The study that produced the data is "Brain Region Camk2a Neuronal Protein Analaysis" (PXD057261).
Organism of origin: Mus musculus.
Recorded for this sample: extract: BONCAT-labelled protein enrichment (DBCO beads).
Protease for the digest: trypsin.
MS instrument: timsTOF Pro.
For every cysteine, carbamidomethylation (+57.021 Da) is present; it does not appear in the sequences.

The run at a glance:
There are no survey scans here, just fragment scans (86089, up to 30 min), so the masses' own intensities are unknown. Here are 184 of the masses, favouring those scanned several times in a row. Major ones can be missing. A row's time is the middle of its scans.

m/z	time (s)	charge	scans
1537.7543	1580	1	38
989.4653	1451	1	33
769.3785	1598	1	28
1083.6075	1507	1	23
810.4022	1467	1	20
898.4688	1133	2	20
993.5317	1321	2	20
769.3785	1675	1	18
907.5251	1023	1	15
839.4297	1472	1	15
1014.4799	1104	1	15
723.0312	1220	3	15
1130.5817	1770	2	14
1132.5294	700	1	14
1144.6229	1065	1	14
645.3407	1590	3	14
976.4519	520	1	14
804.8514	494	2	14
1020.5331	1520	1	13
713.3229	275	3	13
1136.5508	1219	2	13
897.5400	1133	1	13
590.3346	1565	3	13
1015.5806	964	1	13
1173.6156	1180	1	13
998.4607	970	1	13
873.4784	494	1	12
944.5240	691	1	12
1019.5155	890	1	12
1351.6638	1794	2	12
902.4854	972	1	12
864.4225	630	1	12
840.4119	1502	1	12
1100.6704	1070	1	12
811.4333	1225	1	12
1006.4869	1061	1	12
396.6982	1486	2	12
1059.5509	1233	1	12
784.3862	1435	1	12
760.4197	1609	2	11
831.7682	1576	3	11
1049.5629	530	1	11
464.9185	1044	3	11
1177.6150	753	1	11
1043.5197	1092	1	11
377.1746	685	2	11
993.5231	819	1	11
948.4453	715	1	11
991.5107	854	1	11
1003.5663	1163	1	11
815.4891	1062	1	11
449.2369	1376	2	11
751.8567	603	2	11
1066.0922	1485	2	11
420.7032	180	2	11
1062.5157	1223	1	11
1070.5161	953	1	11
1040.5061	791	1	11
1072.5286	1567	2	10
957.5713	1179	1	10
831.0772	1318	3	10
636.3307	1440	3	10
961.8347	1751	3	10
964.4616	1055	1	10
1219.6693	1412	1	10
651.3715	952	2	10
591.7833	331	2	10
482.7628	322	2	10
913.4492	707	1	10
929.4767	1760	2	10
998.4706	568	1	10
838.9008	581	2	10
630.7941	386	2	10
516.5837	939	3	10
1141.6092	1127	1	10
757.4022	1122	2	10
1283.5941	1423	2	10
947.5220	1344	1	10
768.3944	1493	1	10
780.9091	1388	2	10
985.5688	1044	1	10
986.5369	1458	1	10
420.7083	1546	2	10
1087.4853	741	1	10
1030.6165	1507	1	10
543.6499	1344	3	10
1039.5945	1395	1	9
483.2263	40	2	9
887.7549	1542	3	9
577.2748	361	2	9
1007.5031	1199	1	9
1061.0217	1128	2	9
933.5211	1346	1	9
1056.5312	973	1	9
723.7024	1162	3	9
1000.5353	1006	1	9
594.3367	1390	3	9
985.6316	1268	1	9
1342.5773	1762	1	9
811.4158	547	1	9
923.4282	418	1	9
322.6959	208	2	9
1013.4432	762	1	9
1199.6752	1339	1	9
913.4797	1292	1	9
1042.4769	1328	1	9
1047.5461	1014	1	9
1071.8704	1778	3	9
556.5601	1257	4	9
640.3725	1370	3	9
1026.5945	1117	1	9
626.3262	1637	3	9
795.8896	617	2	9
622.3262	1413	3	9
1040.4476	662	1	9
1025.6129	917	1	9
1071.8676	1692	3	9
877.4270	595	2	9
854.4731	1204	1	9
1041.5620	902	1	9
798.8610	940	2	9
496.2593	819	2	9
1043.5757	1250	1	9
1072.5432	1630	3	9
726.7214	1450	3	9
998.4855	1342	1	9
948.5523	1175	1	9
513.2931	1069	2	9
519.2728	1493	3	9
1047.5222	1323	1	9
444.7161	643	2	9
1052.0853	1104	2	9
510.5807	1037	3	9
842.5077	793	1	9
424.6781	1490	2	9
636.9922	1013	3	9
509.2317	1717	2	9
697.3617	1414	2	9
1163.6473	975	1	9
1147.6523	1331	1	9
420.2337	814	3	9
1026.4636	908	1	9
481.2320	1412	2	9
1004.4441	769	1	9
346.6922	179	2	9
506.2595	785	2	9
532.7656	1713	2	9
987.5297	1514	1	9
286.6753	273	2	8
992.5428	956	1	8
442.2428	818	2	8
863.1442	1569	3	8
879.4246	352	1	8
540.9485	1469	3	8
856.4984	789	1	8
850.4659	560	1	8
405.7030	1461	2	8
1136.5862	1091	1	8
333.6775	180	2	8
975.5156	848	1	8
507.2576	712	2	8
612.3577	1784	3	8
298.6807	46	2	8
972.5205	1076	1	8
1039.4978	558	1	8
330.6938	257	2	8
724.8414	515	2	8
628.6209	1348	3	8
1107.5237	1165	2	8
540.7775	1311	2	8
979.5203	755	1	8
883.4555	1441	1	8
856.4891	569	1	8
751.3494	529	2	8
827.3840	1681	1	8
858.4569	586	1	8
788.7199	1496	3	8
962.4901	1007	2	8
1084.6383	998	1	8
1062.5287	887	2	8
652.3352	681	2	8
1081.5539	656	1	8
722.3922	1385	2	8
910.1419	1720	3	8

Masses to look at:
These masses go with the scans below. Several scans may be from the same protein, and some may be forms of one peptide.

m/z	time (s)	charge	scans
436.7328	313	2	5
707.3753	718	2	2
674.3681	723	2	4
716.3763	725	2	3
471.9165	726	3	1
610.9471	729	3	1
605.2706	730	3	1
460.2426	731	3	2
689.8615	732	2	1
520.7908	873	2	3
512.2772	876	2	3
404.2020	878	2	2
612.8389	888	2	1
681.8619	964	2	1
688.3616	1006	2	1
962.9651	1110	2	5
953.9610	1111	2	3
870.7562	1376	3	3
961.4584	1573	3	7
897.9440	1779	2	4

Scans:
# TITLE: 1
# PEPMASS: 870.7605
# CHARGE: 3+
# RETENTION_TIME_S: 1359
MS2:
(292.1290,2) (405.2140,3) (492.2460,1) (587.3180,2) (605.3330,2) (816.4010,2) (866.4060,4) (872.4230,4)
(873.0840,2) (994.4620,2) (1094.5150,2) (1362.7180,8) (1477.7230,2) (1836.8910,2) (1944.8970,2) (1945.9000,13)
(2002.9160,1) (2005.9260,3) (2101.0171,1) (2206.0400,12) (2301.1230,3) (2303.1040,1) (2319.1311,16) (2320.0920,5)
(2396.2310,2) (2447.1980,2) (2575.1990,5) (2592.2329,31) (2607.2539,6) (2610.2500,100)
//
Peak annotations: no assignments
Peptide: no peptide assigned

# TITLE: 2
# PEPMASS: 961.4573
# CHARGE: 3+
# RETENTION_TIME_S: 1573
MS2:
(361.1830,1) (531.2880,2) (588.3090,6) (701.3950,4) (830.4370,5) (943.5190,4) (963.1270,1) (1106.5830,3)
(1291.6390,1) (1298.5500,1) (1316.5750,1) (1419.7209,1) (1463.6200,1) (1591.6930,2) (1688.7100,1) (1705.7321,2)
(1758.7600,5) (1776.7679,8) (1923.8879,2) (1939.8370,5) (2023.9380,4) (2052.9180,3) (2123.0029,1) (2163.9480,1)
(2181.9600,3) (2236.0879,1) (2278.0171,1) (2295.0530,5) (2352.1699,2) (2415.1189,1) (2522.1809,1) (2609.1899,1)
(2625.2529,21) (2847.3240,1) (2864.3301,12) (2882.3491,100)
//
Peak annotations:
y3 +GER 361.18
y5 +GL 531.29
y6 +G 588.31
y7 +L 701.40
y8 +E 830.44
y9 +L 943.52
y10 +Y 1106.58
y13 +QNA 1419.72
y21 2415.12
y23 +PL 2625.25
b11 1316.58
b13 +FQ 1591.69
b14 +N 1705.73
b15 +A 1776.77
b16 +Y 1939.84
b17 +L 2052.92
b18 +E 2181.96
b19 +L 2295.05
b22 +GGL 2522.18
y20-CH4SO 2236.09
b11-H2O 1298.55
b14-NH3 1688.71
b15-H2O 1758.76
b18-H2O 2163.95
b19-NH3 2278.02
p 2882.35
Peptide: EQPLDEEM(+15.99)KEAFQNAYLELGGLGER
Probability: 99%

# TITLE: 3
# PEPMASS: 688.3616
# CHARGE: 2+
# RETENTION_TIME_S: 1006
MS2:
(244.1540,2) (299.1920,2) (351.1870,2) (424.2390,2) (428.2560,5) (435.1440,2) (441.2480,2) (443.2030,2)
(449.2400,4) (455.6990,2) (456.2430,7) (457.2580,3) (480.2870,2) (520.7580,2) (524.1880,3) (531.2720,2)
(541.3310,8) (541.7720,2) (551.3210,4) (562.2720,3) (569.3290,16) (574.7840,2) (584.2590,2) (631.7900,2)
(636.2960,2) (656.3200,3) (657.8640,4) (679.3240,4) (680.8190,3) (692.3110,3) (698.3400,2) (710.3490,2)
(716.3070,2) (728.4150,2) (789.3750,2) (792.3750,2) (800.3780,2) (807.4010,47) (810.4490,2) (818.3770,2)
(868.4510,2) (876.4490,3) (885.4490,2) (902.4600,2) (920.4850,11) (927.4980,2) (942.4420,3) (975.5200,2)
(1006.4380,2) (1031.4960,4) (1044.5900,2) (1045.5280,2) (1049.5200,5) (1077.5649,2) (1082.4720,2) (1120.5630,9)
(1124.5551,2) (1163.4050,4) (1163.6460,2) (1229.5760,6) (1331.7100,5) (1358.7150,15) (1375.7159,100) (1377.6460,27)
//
Peak annotations:
y4 449.24
y6 +FN 710.35
y7 +P 807.40
y8 +I 920.49
y9 +E 1049.52
y10 +A 1120.56
b4 456.24
b5 +I 569.33
b8 +PFN 927.50
b5-H2O 551.32
a5 541.33
p 1375.72
Peptide: K(+27.99)VAEIPFNSTNK
Probability: 45%
Not ruled out: (+27.99)-KVAEIPFNSTNK - 35%; something else - 20%
The doubt is over which residue is modified.

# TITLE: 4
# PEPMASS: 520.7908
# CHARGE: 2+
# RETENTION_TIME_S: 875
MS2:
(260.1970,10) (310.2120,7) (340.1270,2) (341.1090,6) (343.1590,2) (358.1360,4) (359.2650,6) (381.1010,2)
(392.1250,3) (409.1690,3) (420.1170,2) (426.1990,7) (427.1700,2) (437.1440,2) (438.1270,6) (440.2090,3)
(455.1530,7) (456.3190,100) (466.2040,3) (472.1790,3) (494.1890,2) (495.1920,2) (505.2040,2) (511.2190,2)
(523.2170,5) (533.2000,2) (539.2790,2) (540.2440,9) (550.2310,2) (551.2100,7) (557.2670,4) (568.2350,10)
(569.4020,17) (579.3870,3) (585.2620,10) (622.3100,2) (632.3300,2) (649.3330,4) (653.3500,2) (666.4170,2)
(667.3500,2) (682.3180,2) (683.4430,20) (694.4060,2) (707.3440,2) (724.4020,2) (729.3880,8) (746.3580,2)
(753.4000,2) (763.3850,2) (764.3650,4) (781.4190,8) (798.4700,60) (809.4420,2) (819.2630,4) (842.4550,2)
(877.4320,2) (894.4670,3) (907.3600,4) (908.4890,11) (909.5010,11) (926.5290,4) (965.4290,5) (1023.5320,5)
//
Peak annotations:
y2 +LK 260.20
y3 +V 359.27
y4 +P 456.32
y5 +I 569.40
y6 +N 683.44
y7 +D 798.47
y8 +Q 926.53
b4 358.14
b5 +N 472.18
b6 +I 585.26
b7 +P 682.32
b9 +VL 894.47
y6-NH3 666.42
y8-NH3 909.50
b4-H2O 340.13
b4-NH3 341.11
b5-NH3 455.15
b6-NH3 568.24
a6 557.27
IPV internal 310.21
DNI internal 343.16
Peptide: GGQDNIPVLK
Probability: 99%

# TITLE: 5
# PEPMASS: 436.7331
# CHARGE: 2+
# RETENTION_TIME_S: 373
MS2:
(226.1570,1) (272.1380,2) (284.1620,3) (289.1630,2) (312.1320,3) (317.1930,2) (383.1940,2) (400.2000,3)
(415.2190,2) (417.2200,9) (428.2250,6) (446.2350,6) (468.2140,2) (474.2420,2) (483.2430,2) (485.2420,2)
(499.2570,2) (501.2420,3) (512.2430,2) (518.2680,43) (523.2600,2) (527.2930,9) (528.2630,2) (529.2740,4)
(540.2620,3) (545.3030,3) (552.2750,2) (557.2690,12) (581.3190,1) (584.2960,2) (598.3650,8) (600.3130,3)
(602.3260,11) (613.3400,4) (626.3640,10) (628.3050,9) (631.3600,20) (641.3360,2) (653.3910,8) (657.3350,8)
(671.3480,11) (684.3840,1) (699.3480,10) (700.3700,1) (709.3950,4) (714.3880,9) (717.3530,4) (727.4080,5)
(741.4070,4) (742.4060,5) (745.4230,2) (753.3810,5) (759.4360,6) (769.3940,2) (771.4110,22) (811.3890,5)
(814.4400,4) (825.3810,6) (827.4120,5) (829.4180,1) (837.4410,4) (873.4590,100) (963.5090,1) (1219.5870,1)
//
Peak annotations:
y2 +NR 289.16
y3 +Q 417.22
y4 +T 518.27
y6 +T(-18.01)L 714.39
y7 +G 771.41
y2-NH3 272.14
y4-NH3 501.24
y5-H2O 613.34
p-NH3 2+ 428.23
Peptide: TGT(-18.01)LTQNR
Probability: 90%

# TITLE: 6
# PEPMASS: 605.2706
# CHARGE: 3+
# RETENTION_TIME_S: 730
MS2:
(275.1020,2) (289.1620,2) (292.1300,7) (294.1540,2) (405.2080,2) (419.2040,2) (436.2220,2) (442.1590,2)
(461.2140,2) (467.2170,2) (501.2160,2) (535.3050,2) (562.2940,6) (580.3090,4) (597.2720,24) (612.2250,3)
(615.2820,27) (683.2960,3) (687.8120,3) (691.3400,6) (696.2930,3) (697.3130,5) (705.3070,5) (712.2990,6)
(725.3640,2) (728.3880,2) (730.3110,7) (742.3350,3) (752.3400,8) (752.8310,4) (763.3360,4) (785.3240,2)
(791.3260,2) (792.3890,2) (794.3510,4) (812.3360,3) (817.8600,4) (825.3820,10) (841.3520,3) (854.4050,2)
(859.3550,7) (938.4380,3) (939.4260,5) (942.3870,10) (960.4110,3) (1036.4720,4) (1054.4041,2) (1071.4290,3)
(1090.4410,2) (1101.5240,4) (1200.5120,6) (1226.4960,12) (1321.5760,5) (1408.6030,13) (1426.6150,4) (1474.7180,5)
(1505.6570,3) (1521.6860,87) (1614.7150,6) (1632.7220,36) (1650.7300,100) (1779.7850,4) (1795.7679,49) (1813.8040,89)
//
Peak annotations: no assignments
Peptide: unidentified

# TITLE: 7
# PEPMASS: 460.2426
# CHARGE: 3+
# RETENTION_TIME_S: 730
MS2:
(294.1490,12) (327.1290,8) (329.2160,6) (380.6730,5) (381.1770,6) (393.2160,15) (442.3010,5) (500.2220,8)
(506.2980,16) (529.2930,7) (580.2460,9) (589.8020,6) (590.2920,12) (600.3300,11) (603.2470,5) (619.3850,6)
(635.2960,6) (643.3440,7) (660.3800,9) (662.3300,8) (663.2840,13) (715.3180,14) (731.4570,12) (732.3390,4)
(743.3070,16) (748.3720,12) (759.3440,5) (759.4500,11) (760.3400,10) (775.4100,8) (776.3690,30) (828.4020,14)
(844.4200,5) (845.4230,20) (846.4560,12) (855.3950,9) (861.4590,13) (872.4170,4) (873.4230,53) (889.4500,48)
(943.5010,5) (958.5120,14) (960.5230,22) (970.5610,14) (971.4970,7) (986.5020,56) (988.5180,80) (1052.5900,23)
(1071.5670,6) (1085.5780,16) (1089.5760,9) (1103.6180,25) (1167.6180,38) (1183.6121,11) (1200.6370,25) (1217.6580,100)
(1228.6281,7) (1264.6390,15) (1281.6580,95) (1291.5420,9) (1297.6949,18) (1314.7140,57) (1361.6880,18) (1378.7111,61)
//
Peak annotations:
y2 +M(+15.99)K 294.15
y3 +V 393.22
y4 +L 506.30
y5 +L 619.39
y8 +NRY 1052.59
y9 +D 1167.62
y10 +N 1281.66
b3 +PND 327.13
b6 +NRY 760.34
b6 2+ 380.67
b7 +L 873.42
b8 +L 986.50
b9 +V 1085.58
y3-CH4SO 329.22
y4-CH4SO 442.30
y9-CH4SO 1103.62
y10-CH4SO 1217.66
y10-NH3 1264.64
b5-NH3 580.25
b6-NH3 743.31
a6 732.34
a7 845.42
a8 958.51
p 1378.71
NDNR internal 500.22
Peptide: PNDNRYLLVM(+15.99)K
Probability: 99%

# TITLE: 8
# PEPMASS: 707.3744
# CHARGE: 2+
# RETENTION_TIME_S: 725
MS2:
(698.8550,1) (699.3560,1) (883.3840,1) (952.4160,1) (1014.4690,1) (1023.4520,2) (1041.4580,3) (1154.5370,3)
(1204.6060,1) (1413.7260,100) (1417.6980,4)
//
Peak annotations:
b9 883.38
b11 +SA 1041.46
b12 +L 1154.54
b10-H2O 952.42
b11-H2O 1023.45
p-NH3 2+ 698.86
p 1413.73
p-NH3 2+ isotope 699.36
Peptide: RD(-18.01)VAGDASESALLK
Probability: 10%
Not ruled out: RDVAGD(-18.01)ASESALLK - 10%; RDVAGDAS(-18.01)ESALLK - 5%; something else - 75%
The doubt is over which residue is modified.

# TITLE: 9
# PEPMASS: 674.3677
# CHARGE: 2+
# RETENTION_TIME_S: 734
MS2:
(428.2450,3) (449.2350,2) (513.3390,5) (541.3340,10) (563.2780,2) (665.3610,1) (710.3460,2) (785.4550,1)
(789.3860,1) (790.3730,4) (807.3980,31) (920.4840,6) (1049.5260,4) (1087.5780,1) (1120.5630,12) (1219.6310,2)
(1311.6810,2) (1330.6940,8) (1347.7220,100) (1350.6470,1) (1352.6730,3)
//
Peak annotations:
y4 449.24
y5 +N 563.28
y6 +F 710.35
y7 +P 807.40
y8 +I 920.48
y9 +E 1049.53
y10 +A 1120.56
y11 +V 1219.63
b5 541.33
b7 +PF 785.46
b10 +NST 1087.58
y7-H2O 789.39
y7-NH3 790.37
a5 513.34
p-H2O 2+ 665.36
p 1347.72
Peptide: KVAEIPFNSTNK
Probability: 99%

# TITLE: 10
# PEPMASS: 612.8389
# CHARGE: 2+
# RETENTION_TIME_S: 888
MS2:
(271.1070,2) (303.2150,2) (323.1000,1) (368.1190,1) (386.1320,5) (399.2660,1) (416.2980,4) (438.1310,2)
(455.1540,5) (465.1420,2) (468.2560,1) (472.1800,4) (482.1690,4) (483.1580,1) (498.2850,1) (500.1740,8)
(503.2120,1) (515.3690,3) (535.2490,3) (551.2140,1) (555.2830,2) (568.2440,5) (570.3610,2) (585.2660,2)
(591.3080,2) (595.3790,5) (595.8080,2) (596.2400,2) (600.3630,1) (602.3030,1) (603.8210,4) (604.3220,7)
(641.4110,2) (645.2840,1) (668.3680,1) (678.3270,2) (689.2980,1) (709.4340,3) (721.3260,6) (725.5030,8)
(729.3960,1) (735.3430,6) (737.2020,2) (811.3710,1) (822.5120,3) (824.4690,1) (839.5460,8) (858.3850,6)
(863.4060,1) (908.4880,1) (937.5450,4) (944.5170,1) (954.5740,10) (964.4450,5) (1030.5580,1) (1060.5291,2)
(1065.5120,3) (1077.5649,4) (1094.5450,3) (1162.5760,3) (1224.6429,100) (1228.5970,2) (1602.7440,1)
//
Peak annotations:
y2 +KR 303.22
y3 +L 416.30
y4 +V 515.37
y6 +IP 725.50
y7 +N 839.55
y8 +D 954.57
b3 +(+27.99)-GGQ 271.11
b4 +D 386.13
b5 +N 500.17
y8-NH3 937.55
b4-H2O 368.12
a5 472.18
p-NH3 2+ 604.32
Peptide: (+27.99)-GGQDNIPVLKR
Probability: 80%
Not ruled out: something else - 20%

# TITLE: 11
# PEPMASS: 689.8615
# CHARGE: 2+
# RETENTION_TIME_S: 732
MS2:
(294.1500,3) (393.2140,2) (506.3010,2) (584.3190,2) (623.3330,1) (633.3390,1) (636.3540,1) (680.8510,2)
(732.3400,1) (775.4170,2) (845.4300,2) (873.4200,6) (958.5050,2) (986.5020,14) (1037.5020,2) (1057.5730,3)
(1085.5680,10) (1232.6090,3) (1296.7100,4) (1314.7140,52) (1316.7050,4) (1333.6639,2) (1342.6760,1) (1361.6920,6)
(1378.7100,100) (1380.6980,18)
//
The same neutral mass as scan 7, in a different charge state and at about the same time. The peaks in common include scan 7's b7, b8, b9, y2, y3 and y4.
Peak annotations:
y2 +M(+15.99)K 294.15
y3 +V 393.21
y4 +L 506.30
y9 2+ 584.32
b7 873.42
b8 +L 986.50
b9 +V 1085.57
b10 +M(+15.99) 1232.61
a7 845.43
a8 958.51
a9 1057.57
p-H2O 2+ 680.85
p 1378.71
Peptide: PNDNRYLLVM(+15.99)K
Probability: 99%

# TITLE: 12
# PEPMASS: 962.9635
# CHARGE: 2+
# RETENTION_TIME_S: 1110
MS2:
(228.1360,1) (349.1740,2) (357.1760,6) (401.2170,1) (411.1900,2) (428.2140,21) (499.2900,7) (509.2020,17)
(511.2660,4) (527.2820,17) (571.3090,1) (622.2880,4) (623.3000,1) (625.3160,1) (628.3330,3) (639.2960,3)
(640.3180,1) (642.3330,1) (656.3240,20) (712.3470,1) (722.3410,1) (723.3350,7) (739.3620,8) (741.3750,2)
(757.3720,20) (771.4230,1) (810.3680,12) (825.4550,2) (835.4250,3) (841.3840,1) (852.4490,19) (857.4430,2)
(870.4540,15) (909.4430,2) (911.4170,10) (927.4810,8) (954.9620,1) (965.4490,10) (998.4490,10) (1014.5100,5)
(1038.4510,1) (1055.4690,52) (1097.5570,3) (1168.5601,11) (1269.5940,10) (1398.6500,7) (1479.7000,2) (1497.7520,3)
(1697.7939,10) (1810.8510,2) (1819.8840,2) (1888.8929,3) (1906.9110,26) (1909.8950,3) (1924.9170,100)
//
Peak annotations:
y3 +SDK 349.17
y4 +C 509.20
y5 +I 622.29
y6 +T 723.34
y7 +S 810.37
y8 +T 911.42
y9 +S 998.45
y10 +G 1055.47
y11 +L 1168.56
y12 +T 1269.59
y13 +E 1398.65
y16 +EAV 1697.79
b2 +NL 228.14
b3 +E 357.18
b4 +A 428.21
b5 +V 527.28
b6 +E 656.32
b7 +T 757.37
b8 +L 870.45
b9 +G 927.48
b10 +S 1014.51
y10-NH3 1038.45
y14-H2O 1479.70
b4-NH3 411.19
b6-NH3 639.30
b7-H2O 739.36
b8-H2O 852.45
b11-H2O 1097.56
a5 499.29
a6 628.33
p 1924.92
Peptide: NLEAVETLGSTSTICSDK
Probability: 99%

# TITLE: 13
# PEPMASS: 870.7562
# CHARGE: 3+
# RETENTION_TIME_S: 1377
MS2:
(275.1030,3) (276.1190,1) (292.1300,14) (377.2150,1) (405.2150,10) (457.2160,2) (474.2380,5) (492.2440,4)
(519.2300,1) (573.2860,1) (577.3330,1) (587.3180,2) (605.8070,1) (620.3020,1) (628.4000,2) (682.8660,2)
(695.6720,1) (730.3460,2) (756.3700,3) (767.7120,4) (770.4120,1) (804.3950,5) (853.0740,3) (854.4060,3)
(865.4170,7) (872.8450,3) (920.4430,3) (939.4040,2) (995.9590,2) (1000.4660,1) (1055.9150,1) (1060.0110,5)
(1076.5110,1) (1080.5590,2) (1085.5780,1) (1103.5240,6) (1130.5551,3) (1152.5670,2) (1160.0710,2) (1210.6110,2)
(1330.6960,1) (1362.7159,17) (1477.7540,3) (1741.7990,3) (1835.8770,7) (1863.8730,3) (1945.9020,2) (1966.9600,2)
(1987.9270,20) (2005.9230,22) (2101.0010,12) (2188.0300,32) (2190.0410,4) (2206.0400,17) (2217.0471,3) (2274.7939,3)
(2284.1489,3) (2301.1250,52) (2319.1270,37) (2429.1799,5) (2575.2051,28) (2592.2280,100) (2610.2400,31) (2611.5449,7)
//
Peak annotations: no assignments
Peptide: unidentified

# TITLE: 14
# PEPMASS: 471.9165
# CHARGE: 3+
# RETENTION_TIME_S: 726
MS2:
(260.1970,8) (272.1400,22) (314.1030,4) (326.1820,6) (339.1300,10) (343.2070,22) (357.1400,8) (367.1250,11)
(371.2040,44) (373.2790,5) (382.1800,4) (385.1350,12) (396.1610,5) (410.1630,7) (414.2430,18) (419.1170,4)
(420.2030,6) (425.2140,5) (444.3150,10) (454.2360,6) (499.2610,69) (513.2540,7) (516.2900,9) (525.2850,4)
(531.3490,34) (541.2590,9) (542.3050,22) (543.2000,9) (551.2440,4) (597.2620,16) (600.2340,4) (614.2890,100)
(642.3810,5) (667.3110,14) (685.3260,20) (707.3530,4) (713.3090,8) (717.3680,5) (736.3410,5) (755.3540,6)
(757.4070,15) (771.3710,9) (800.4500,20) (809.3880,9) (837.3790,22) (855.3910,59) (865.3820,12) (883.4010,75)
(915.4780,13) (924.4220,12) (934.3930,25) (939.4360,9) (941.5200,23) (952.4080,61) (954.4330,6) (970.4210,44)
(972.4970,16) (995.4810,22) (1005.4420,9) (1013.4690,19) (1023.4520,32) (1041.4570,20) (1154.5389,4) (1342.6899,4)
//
Peak annotations:
y2 +LK 260.20
y3 +L 373.28
y4 +A 444.32
y5 +S 531.35
y8 +AS(-18.01)E 800.45
y9 +D 915.48
y10 +G 972.50
b3 +RDV 371.20
b5 +AG 499.26
b6 +D 614.29
b7 +A 685.33
b10 +S(-18.01)ES 970.42
b11 +A 1041.46
b12 +L 1154.54
y6-H2O 642.38
b4-NH3 425.21
b6-NH3 597.26
b7-H2O 667.31
b8-H2O 736.34
b9-H2O 865.38
b10-H2O 952.41
b11-H2O 1023.45
a3 343.21
a11 1013.47
AS(-18.01)ES internal 357.14
DAS(-18.01)E internal 385.14
Peptide: RDVAGDAS(-18.01)ESALLK
Probability: 85%
Not ruled out: RDVAGDASE(-18.01)SALLK - 5%
The doubt is over which residue is modified.

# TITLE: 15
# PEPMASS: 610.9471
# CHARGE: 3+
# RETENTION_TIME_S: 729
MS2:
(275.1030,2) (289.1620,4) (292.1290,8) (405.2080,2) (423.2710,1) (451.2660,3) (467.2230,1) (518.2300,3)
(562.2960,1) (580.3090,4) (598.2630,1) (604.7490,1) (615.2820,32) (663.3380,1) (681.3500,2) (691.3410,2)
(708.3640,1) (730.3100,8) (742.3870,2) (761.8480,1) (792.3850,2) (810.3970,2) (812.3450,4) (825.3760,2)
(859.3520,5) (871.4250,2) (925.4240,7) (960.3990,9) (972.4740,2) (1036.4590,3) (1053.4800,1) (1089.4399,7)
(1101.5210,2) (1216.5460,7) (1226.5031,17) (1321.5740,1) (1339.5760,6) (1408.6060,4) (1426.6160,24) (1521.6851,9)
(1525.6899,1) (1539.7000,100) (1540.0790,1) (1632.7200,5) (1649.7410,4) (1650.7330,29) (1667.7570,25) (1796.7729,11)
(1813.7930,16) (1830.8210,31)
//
Peak annotations:
y2 +NR 289.16
y4 +ND 518.23
y5 +P 615.28
y6 +D 730.31
y7 +E 859.35
y8 +T 960.40
y9 +E 1089.44
y10 +H 1226.50
y11 +I 1339.58
y12 +S 1426.62
y13 +L 1539.70
y14 +Q 1667.76
b2 +YQ 292.13
b3 +L 405.21
b6 +SIH 742.39
b7 +E 871.43
b8 +T 972.47
b9 +E 1101.52
b10 +D 1216.55
y5-NH3 598.26
y10-H2O 2+ 604.75
y11-H2O 1321.57
y12-H2O 1408.61
y13-H2O 1521.69
y13-NH3 2+ 761.85
y14-H2O 1649.74
y14-NH3 1650.73
y14-H2O 2+ 825.38
b2-NH3 275.10
p 1830.82
LSIH internal 451.27
SIHE internal 467.22
Peptide: YQLSIHETEDPNDNR
Probability: 99%

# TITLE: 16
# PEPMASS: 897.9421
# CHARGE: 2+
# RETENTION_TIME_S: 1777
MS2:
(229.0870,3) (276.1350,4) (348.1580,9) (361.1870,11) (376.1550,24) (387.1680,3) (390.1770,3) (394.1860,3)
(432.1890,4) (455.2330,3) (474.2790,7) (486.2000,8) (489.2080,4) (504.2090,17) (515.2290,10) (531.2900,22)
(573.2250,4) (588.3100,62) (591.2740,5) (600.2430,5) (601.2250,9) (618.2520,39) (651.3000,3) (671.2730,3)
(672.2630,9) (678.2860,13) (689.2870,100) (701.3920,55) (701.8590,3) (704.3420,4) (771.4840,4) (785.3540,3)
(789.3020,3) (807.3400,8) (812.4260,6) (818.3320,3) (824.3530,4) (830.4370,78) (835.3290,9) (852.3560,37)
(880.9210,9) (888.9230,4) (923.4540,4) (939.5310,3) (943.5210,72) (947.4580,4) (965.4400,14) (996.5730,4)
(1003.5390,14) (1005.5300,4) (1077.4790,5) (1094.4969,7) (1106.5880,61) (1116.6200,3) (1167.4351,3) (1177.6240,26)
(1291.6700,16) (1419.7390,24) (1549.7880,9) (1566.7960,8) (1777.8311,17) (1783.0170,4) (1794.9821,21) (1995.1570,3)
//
Compared with scan 2, the neutral mass is about 1087.48 Da lighter. Shared peaks include scan 2's y3, y5, y6, y7, y8, y9, y10 and y13. Shifted by that mass: that scan's b13 to 504.21 (b4 here), b14 to 618.25 (b5 here), b15 to 689.29 (b6 here), b16 to 852.36 (b7 here), b17 to 965.44 (b8 here).
Peak annotations:
y3 +GER 361.19
y5 +GL 531.29
y6 +G 588.31
y7 +L 701.39
y8 +E 830.44
y9 +L 943.52
y10 +Y 1106.59
y11 +A 1177.62
y12 +N 1291.67
y13 +Q 1419.74
y14 +F 1566.80
b3 +(+27.99)-EAF 376.16
b4 +Q 504.21
b5 +N 618.25
b6 +A 689.29
b7 +Y 852.36
b8 +L 965.44
b9 +E 1094.50
y8-H2O 812.43
y13-NH3 2+ 701.86
y14-NH3 1549.79
b4-H2O 486.20
b5-H2O 600.24
b5-NH3 601.23
b6-H2O 671.27
b6-NH3 672.26
b7-NH3 835.33
a3 348.16
p-H2O 2+ 888.92
FQ internal 276.14
FQN internal 390.18
Peptide: (+27.99)-EAFQNAYLELGGLGER
Probability: 90%

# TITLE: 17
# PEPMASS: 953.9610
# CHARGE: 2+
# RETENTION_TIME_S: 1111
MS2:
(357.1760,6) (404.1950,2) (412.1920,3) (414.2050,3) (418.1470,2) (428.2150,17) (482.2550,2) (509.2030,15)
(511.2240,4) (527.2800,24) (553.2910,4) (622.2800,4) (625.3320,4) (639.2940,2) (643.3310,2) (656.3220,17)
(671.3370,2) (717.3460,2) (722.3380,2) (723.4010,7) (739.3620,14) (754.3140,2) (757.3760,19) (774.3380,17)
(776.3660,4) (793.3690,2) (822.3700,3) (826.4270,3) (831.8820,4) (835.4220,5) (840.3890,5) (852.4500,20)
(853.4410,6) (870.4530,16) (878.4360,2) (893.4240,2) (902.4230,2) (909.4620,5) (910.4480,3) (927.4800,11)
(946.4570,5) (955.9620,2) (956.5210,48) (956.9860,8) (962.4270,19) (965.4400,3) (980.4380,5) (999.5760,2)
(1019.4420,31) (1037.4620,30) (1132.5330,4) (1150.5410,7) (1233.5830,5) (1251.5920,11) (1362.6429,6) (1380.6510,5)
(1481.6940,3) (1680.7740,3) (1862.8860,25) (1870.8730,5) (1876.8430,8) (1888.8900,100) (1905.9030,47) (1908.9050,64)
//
Peak annotations:
y4 509.20
y5 +I 622.28
y9 980.44
y10 +G 1037.46
y11 +L 1150.54
y12 +T 1251.59
y13 +E 1380.65
y16 2+ +EAV 840.39
b3 +NLE 357.18
b4 +A 428.22
b5 +V 527.28
b6 +E 656.32
b7 +T 757.38
b8 +L 870.45
b9 +G 927.48
y7-H2O 774.34
y9-H2O 962.43
y10-H2O 1019.44
y11-H2O 1132.53
y12-H2O 1233.58
y13-H2O 1362.64
y16-NH3 2+ 831.88
b6-NH3 639.29
b7-H2O 739.36
b8-H2O 852.45
b8-NH3 853.44
b9-H2O 909.46
b9-NH3 910.45
Peptide: NLEAVETLGSTST(-18.01)ICSDK
Probability: 30%
Not ruled out: NLEAVETLGSTS(-18.01)TICSDK - 20%; NLEAVETLGST(-18.01)STICSDK - 20%; NLEAVETLGS(-18.01)TSTICSDK - 15%
The doubt is over which residue is modified.

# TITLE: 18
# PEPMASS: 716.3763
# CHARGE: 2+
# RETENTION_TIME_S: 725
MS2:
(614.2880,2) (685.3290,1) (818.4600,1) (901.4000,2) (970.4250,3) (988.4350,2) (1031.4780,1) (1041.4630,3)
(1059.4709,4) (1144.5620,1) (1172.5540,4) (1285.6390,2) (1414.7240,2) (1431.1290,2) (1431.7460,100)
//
Against scan 14, the neutral mass is about 18.01 Da heavier. Recurring here: scan 14's b6 and b7. Shifted by that mass: scan 14's b10 to 988.44, b11 to 1059.47, b12 to 1172.55, y8 to 818.46.
Peak annotations:
y8 818.46
b6 614.29
b7 +A 685.33
b9 +SE 901.40
b10 +S 988.44
b11 +A 1059.47
b12 +L 1172.55
b13 +L 1285.64
b10-H2O 970.43
b11-H2O 1041.46
a11 1031.48
a12 1144.56
p 1431.75
Peptide: RDVAGDASESALLK
Probability: 99%

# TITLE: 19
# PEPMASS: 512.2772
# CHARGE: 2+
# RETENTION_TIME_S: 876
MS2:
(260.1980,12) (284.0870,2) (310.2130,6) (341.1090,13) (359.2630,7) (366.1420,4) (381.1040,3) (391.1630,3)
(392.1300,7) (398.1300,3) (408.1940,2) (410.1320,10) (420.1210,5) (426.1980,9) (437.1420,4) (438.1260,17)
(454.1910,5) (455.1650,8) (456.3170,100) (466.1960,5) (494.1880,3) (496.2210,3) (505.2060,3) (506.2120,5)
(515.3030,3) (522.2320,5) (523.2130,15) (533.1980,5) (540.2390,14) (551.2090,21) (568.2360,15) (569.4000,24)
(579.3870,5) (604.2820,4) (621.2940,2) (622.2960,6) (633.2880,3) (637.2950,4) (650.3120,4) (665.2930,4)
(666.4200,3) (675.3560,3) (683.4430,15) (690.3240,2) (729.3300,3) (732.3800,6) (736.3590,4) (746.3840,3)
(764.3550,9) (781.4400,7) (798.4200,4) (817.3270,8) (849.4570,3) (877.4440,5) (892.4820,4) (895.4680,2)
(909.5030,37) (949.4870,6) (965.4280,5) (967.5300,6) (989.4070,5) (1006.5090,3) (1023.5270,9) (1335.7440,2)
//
Relative to scan 4, this peptide measures about 17.03 Da lighter. The peaks in common include scan 4's y2, y3, y4, y5 and y6. Moved by the same mass: that scan's b4 to 341.11, b6 to 568.24, b7 to 665.29, b9 to 877.44, y8 to 909.50.
Peak annotations:
y2 +LK 260.20
y3 +V 359.26
y4 +P 456.32
y5 +I 569.40
y6 +N 683.44
y8 +Q(-17.03)D 909.50
b4 341.11
b6 +NI 568.24
b7 +P 665.29
b8 +V 764.36
b9 +L 877.44
y6-NH3 666.42
y7-NH3 781.44
y8-NH3 892.48
y9-NH3 949.49
b5-H2O 437.14
b5-NH3 438.13
b6-NH3 551.21
a6 540.24
a7 637.30
a8 736.36
GQ(-17.03)D internal 284.09
IPV internal 310.21
GQ(-17.03)DN internal 398.13
Q(-17.03)DNI internal 454.19
Peptide: GGQ(-17.03)DNIPVLK
Probability: 60%
Not ruled out: something else - 40%

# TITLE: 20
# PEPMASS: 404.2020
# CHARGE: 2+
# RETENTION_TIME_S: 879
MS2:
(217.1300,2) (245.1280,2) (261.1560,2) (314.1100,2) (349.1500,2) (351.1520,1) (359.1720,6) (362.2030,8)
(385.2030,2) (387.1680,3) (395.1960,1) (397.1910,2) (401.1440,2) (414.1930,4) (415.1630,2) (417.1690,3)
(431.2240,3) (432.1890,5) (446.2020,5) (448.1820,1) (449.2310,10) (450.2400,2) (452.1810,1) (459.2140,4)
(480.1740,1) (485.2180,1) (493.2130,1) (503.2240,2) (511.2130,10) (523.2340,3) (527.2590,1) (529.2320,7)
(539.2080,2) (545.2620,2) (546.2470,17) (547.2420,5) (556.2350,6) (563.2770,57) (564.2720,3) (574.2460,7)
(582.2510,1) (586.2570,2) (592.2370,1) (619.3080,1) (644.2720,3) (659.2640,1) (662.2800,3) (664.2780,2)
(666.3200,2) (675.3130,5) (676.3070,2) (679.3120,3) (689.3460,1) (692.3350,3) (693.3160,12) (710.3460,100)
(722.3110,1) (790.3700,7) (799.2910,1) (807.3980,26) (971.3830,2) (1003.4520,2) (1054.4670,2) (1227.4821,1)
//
Relative to scan 9, the neutral mass is about 540.33 Da lighter. Recurring here: scan 9's y4, y5 and y6. Moved by the same mass: scan 9's b7 to 245.13 (b2 here).
Peak annotations:
y2 +NK 261.16
y3 +T 362.20
y4 +S 449.23
y5 +N 563.28
y6 +F 710.35
b2 +PF 245.13
b3 +N 359.17
b4 +S 446.20
y4-H2O 431.22
y5-H2O 545.26
y5-NH3 546.25
y6-H2O 692.34
y6-NH3 693.32
b6-NH3 644.27
a2 217.13
p-H2O 2+ 395.20
p 807.40
FNS internal 349.15
NSTN internal 417.17
Peptide: PFNSTNK
Probability: 99%

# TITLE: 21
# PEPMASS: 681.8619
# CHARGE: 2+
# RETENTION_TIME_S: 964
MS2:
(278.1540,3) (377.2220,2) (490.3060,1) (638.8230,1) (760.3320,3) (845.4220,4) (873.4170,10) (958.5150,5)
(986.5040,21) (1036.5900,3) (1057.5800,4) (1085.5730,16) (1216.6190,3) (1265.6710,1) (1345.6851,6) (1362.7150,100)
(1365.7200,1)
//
Relative to scan 7, this peptide measures about 16.00 Da lighter. Shared peaks include scan 7's b6, b7, b8 and b9. Moved by the same mass: that scan's y2 to 278.15, y3 to 377.22, y4 to 490.31, y8 to 1036.59, y10 to 1265.67.
Peak annotations:
y2 +MK 278.15
y3 +V 377.22
y4 +L 490.31
y8 1036.59
y10 +ND 1265.67
b6 760.33
b7 +L 873.42
b8 +L 986.50
b9 +V 1085.57
b10 +M 1216.62
a7 845.42
a8 958.52
a9 1057.58
p 1362.72
Peptide: PNDNRYLLVMK
Probability: 99%

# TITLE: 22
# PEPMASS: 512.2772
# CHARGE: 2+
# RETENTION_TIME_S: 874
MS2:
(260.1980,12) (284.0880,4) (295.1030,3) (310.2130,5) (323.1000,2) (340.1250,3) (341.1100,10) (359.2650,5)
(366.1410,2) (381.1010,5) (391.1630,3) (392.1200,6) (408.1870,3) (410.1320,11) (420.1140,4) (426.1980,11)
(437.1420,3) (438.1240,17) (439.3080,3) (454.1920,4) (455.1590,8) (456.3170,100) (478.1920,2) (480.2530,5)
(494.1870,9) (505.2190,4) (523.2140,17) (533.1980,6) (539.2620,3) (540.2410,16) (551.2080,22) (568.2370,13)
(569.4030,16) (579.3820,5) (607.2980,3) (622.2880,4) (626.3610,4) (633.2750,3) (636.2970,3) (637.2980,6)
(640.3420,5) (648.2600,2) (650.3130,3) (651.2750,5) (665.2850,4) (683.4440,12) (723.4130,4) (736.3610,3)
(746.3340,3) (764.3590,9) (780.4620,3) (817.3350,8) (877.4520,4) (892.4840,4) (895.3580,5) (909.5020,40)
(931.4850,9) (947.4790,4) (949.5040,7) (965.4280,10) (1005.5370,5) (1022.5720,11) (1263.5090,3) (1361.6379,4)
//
Relative to scan 4, this peptide measures about 17.03 Da lighter. The peaks in common include that scan's y2, y3, y4, y5 and y6. Moved by the same mass: that scan's b4 to 341.11, b5 to 455.16, b6 to 568.24, b7 to 665.29, b9 to 877.45.
Peak annotations:
y2 +LK 260.20
y3 +V 359.27
y4 +P 456.32
y5 +I 569.40
y6 +N 683.44
y8 +Q(-17.03)D 909.50
b4 341.11
b5 +N 455.16
b6 +I 568.24
b7 +P 665.29
b8 +V 764.36
b9 +L 877.45
y7-H2O 780.46
y8-NH3 892.48
y9-NH3 949.50
b4-H2O 323.10
b5-H2O 437.14
b5-NH3 438.12
b6-NH3 551.21
b7-NH3 648.26
b8-H2O 746.33
a6 540.24
a7 637.30
a8 736.36
GQ(-17.03)D internal 284.09
IPV internal 310.21
Q(-17.03)DNI internal 454.19
Peptide: GGQ(-17.03)DNIPVLK
Probability: 70%
Not ruled out: something else - 30%

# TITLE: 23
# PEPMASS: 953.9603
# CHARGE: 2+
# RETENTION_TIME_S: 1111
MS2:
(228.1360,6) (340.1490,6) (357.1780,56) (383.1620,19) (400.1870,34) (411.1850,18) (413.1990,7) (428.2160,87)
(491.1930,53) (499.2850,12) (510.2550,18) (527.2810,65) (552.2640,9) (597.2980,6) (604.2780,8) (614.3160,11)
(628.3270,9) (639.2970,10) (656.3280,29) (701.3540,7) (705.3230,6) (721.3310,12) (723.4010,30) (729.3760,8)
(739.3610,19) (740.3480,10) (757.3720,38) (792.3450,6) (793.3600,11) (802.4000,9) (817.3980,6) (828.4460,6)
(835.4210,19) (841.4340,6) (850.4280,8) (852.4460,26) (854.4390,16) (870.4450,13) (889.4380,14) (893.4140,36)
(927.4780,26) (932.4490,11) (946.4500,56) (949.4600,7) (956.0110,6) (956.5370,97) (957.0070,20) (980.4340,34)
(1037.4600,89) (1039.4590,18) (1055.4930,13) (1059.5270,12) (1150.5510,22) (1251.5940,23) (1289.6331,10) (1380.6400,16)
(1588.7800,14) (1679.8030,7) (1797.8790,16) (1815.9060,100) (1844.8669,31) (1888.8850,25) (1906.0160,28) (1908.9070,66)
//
Relative to scan 12, this peptide measures about 18.01 Da lighter. The peaks in common include that scan's b2, b3, b4, b5, b6, b7, b8 and b9. Shifted by that mass: that scan's y4 to 491.19, y5 to 604.28, y6 to 705.32, y7 to 792.35, y8 to 893.41.
Peak annotations:
y4 491.19
y5 +I 604.28
y6 +T 705.32
y7 +S 792.35
y8 +T 893.41
y9 +S 980.43
y10 +G 1037.46
y11 +L 1150.55
y12 +T 1251.59
y13 +E 1380.64
y14 2+ +V 740.35
y16 +EA 1679.80
b2 +NL 228.14
b3 +E 357.18
b4 +A 428.22
b5 +V 527.28
b6 +E 656.33
b7 +T 757.37
b8 +L 870.45
b9 +G 927.48
b3-NH3 340.15
b4-NH3 411.19
b5-NH3 510.26
b6-NH3 639.30
b7-H2O 739.36
b8-H2O 852.45
a7 729.38
Peptide: NLEAVETLGSTSTICSD(-18.01)K
Probability: 55%
Not ruled out: NLEAVETLGSTSTICS(-18.01)DK - 35%
The doubt is over which residue is modified.

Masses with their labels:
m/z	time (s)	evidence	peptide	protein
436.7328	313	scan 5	TGT(-18.01)LTQNR	Atp1a3 (or a close relative)
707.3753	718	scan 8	RD(-18.01)VAGDASESALLK (only a guess)	Atp1a3, if the peptide is right
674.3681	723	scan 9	KVAEIPFNSTNK	Atp1a3 (or a close relative)
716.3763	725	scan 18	RDVAGDASESALLK	Atp1a3
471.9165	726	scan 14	RDVAGDAS(-18.01)ESALLK (site uncertain)	Atp1a3
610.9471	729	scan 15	YQLSIHETEDPNDNR	Atp1a3
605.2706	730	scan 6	unlabelled	-
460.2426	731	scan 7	PNDNRYLLVM(+15.99)K	Atp1a3
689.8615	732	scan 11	PNDNRYLLVM(+15.99)K	Atp1a3
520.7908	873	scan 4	GGQDNIPVLK	Atp1a3
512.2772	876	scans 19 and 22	GGQ(-17.03)DNIPVLK (uncertain)	Atp1a3, if the peptide is right
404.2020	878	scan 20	PFNSTNK	Atp1a3 (or a close relative)
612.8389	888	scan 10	(+27.99)-GGQDNIPVLKR (uncertain)	Atp1a3, if the peptide is right
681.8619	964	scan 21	PNDNRYLLVMK	Atp1a3
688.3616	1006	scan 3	K(+27.99)VAEIPFNSTNK (only a guess)	Atp1a3 (or a close relative), if the peptide is right
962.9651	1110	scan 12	NLEAVETLGSTSTICSDK	Atp1a3 (or a close relative)
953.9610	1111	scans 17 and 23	NLEAVETLGSTSTICSD(-18.01)K (site uncertain)	Atp1a3 (or a close relative)
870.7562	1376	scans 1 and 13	unlabelled	-
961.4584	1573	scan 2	EQPLDEEM(+15.99)KEAFQNAYLELGGLGER	Atp1a3
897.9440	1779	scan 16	(+27.99)-EAFQNAYLELGGLGER	Atp1a3

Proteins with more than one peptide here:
- Scans 2, 4, 5, 7, 9, 11, 12, 14, 15, 16, 17, 18, 20, 21 and 23: 10 peptides of Sodium/potassium-transporting ATPase subunit alpha-3 (Atp1a3, Q6PIC6). These scans cover residues 350-375, 425-448, 466-498 and 517-541 of its 1013 residues. 4 of the peptides could also come from a close relative. Scans 3, 8, 10, 19 and 22 may belong here too.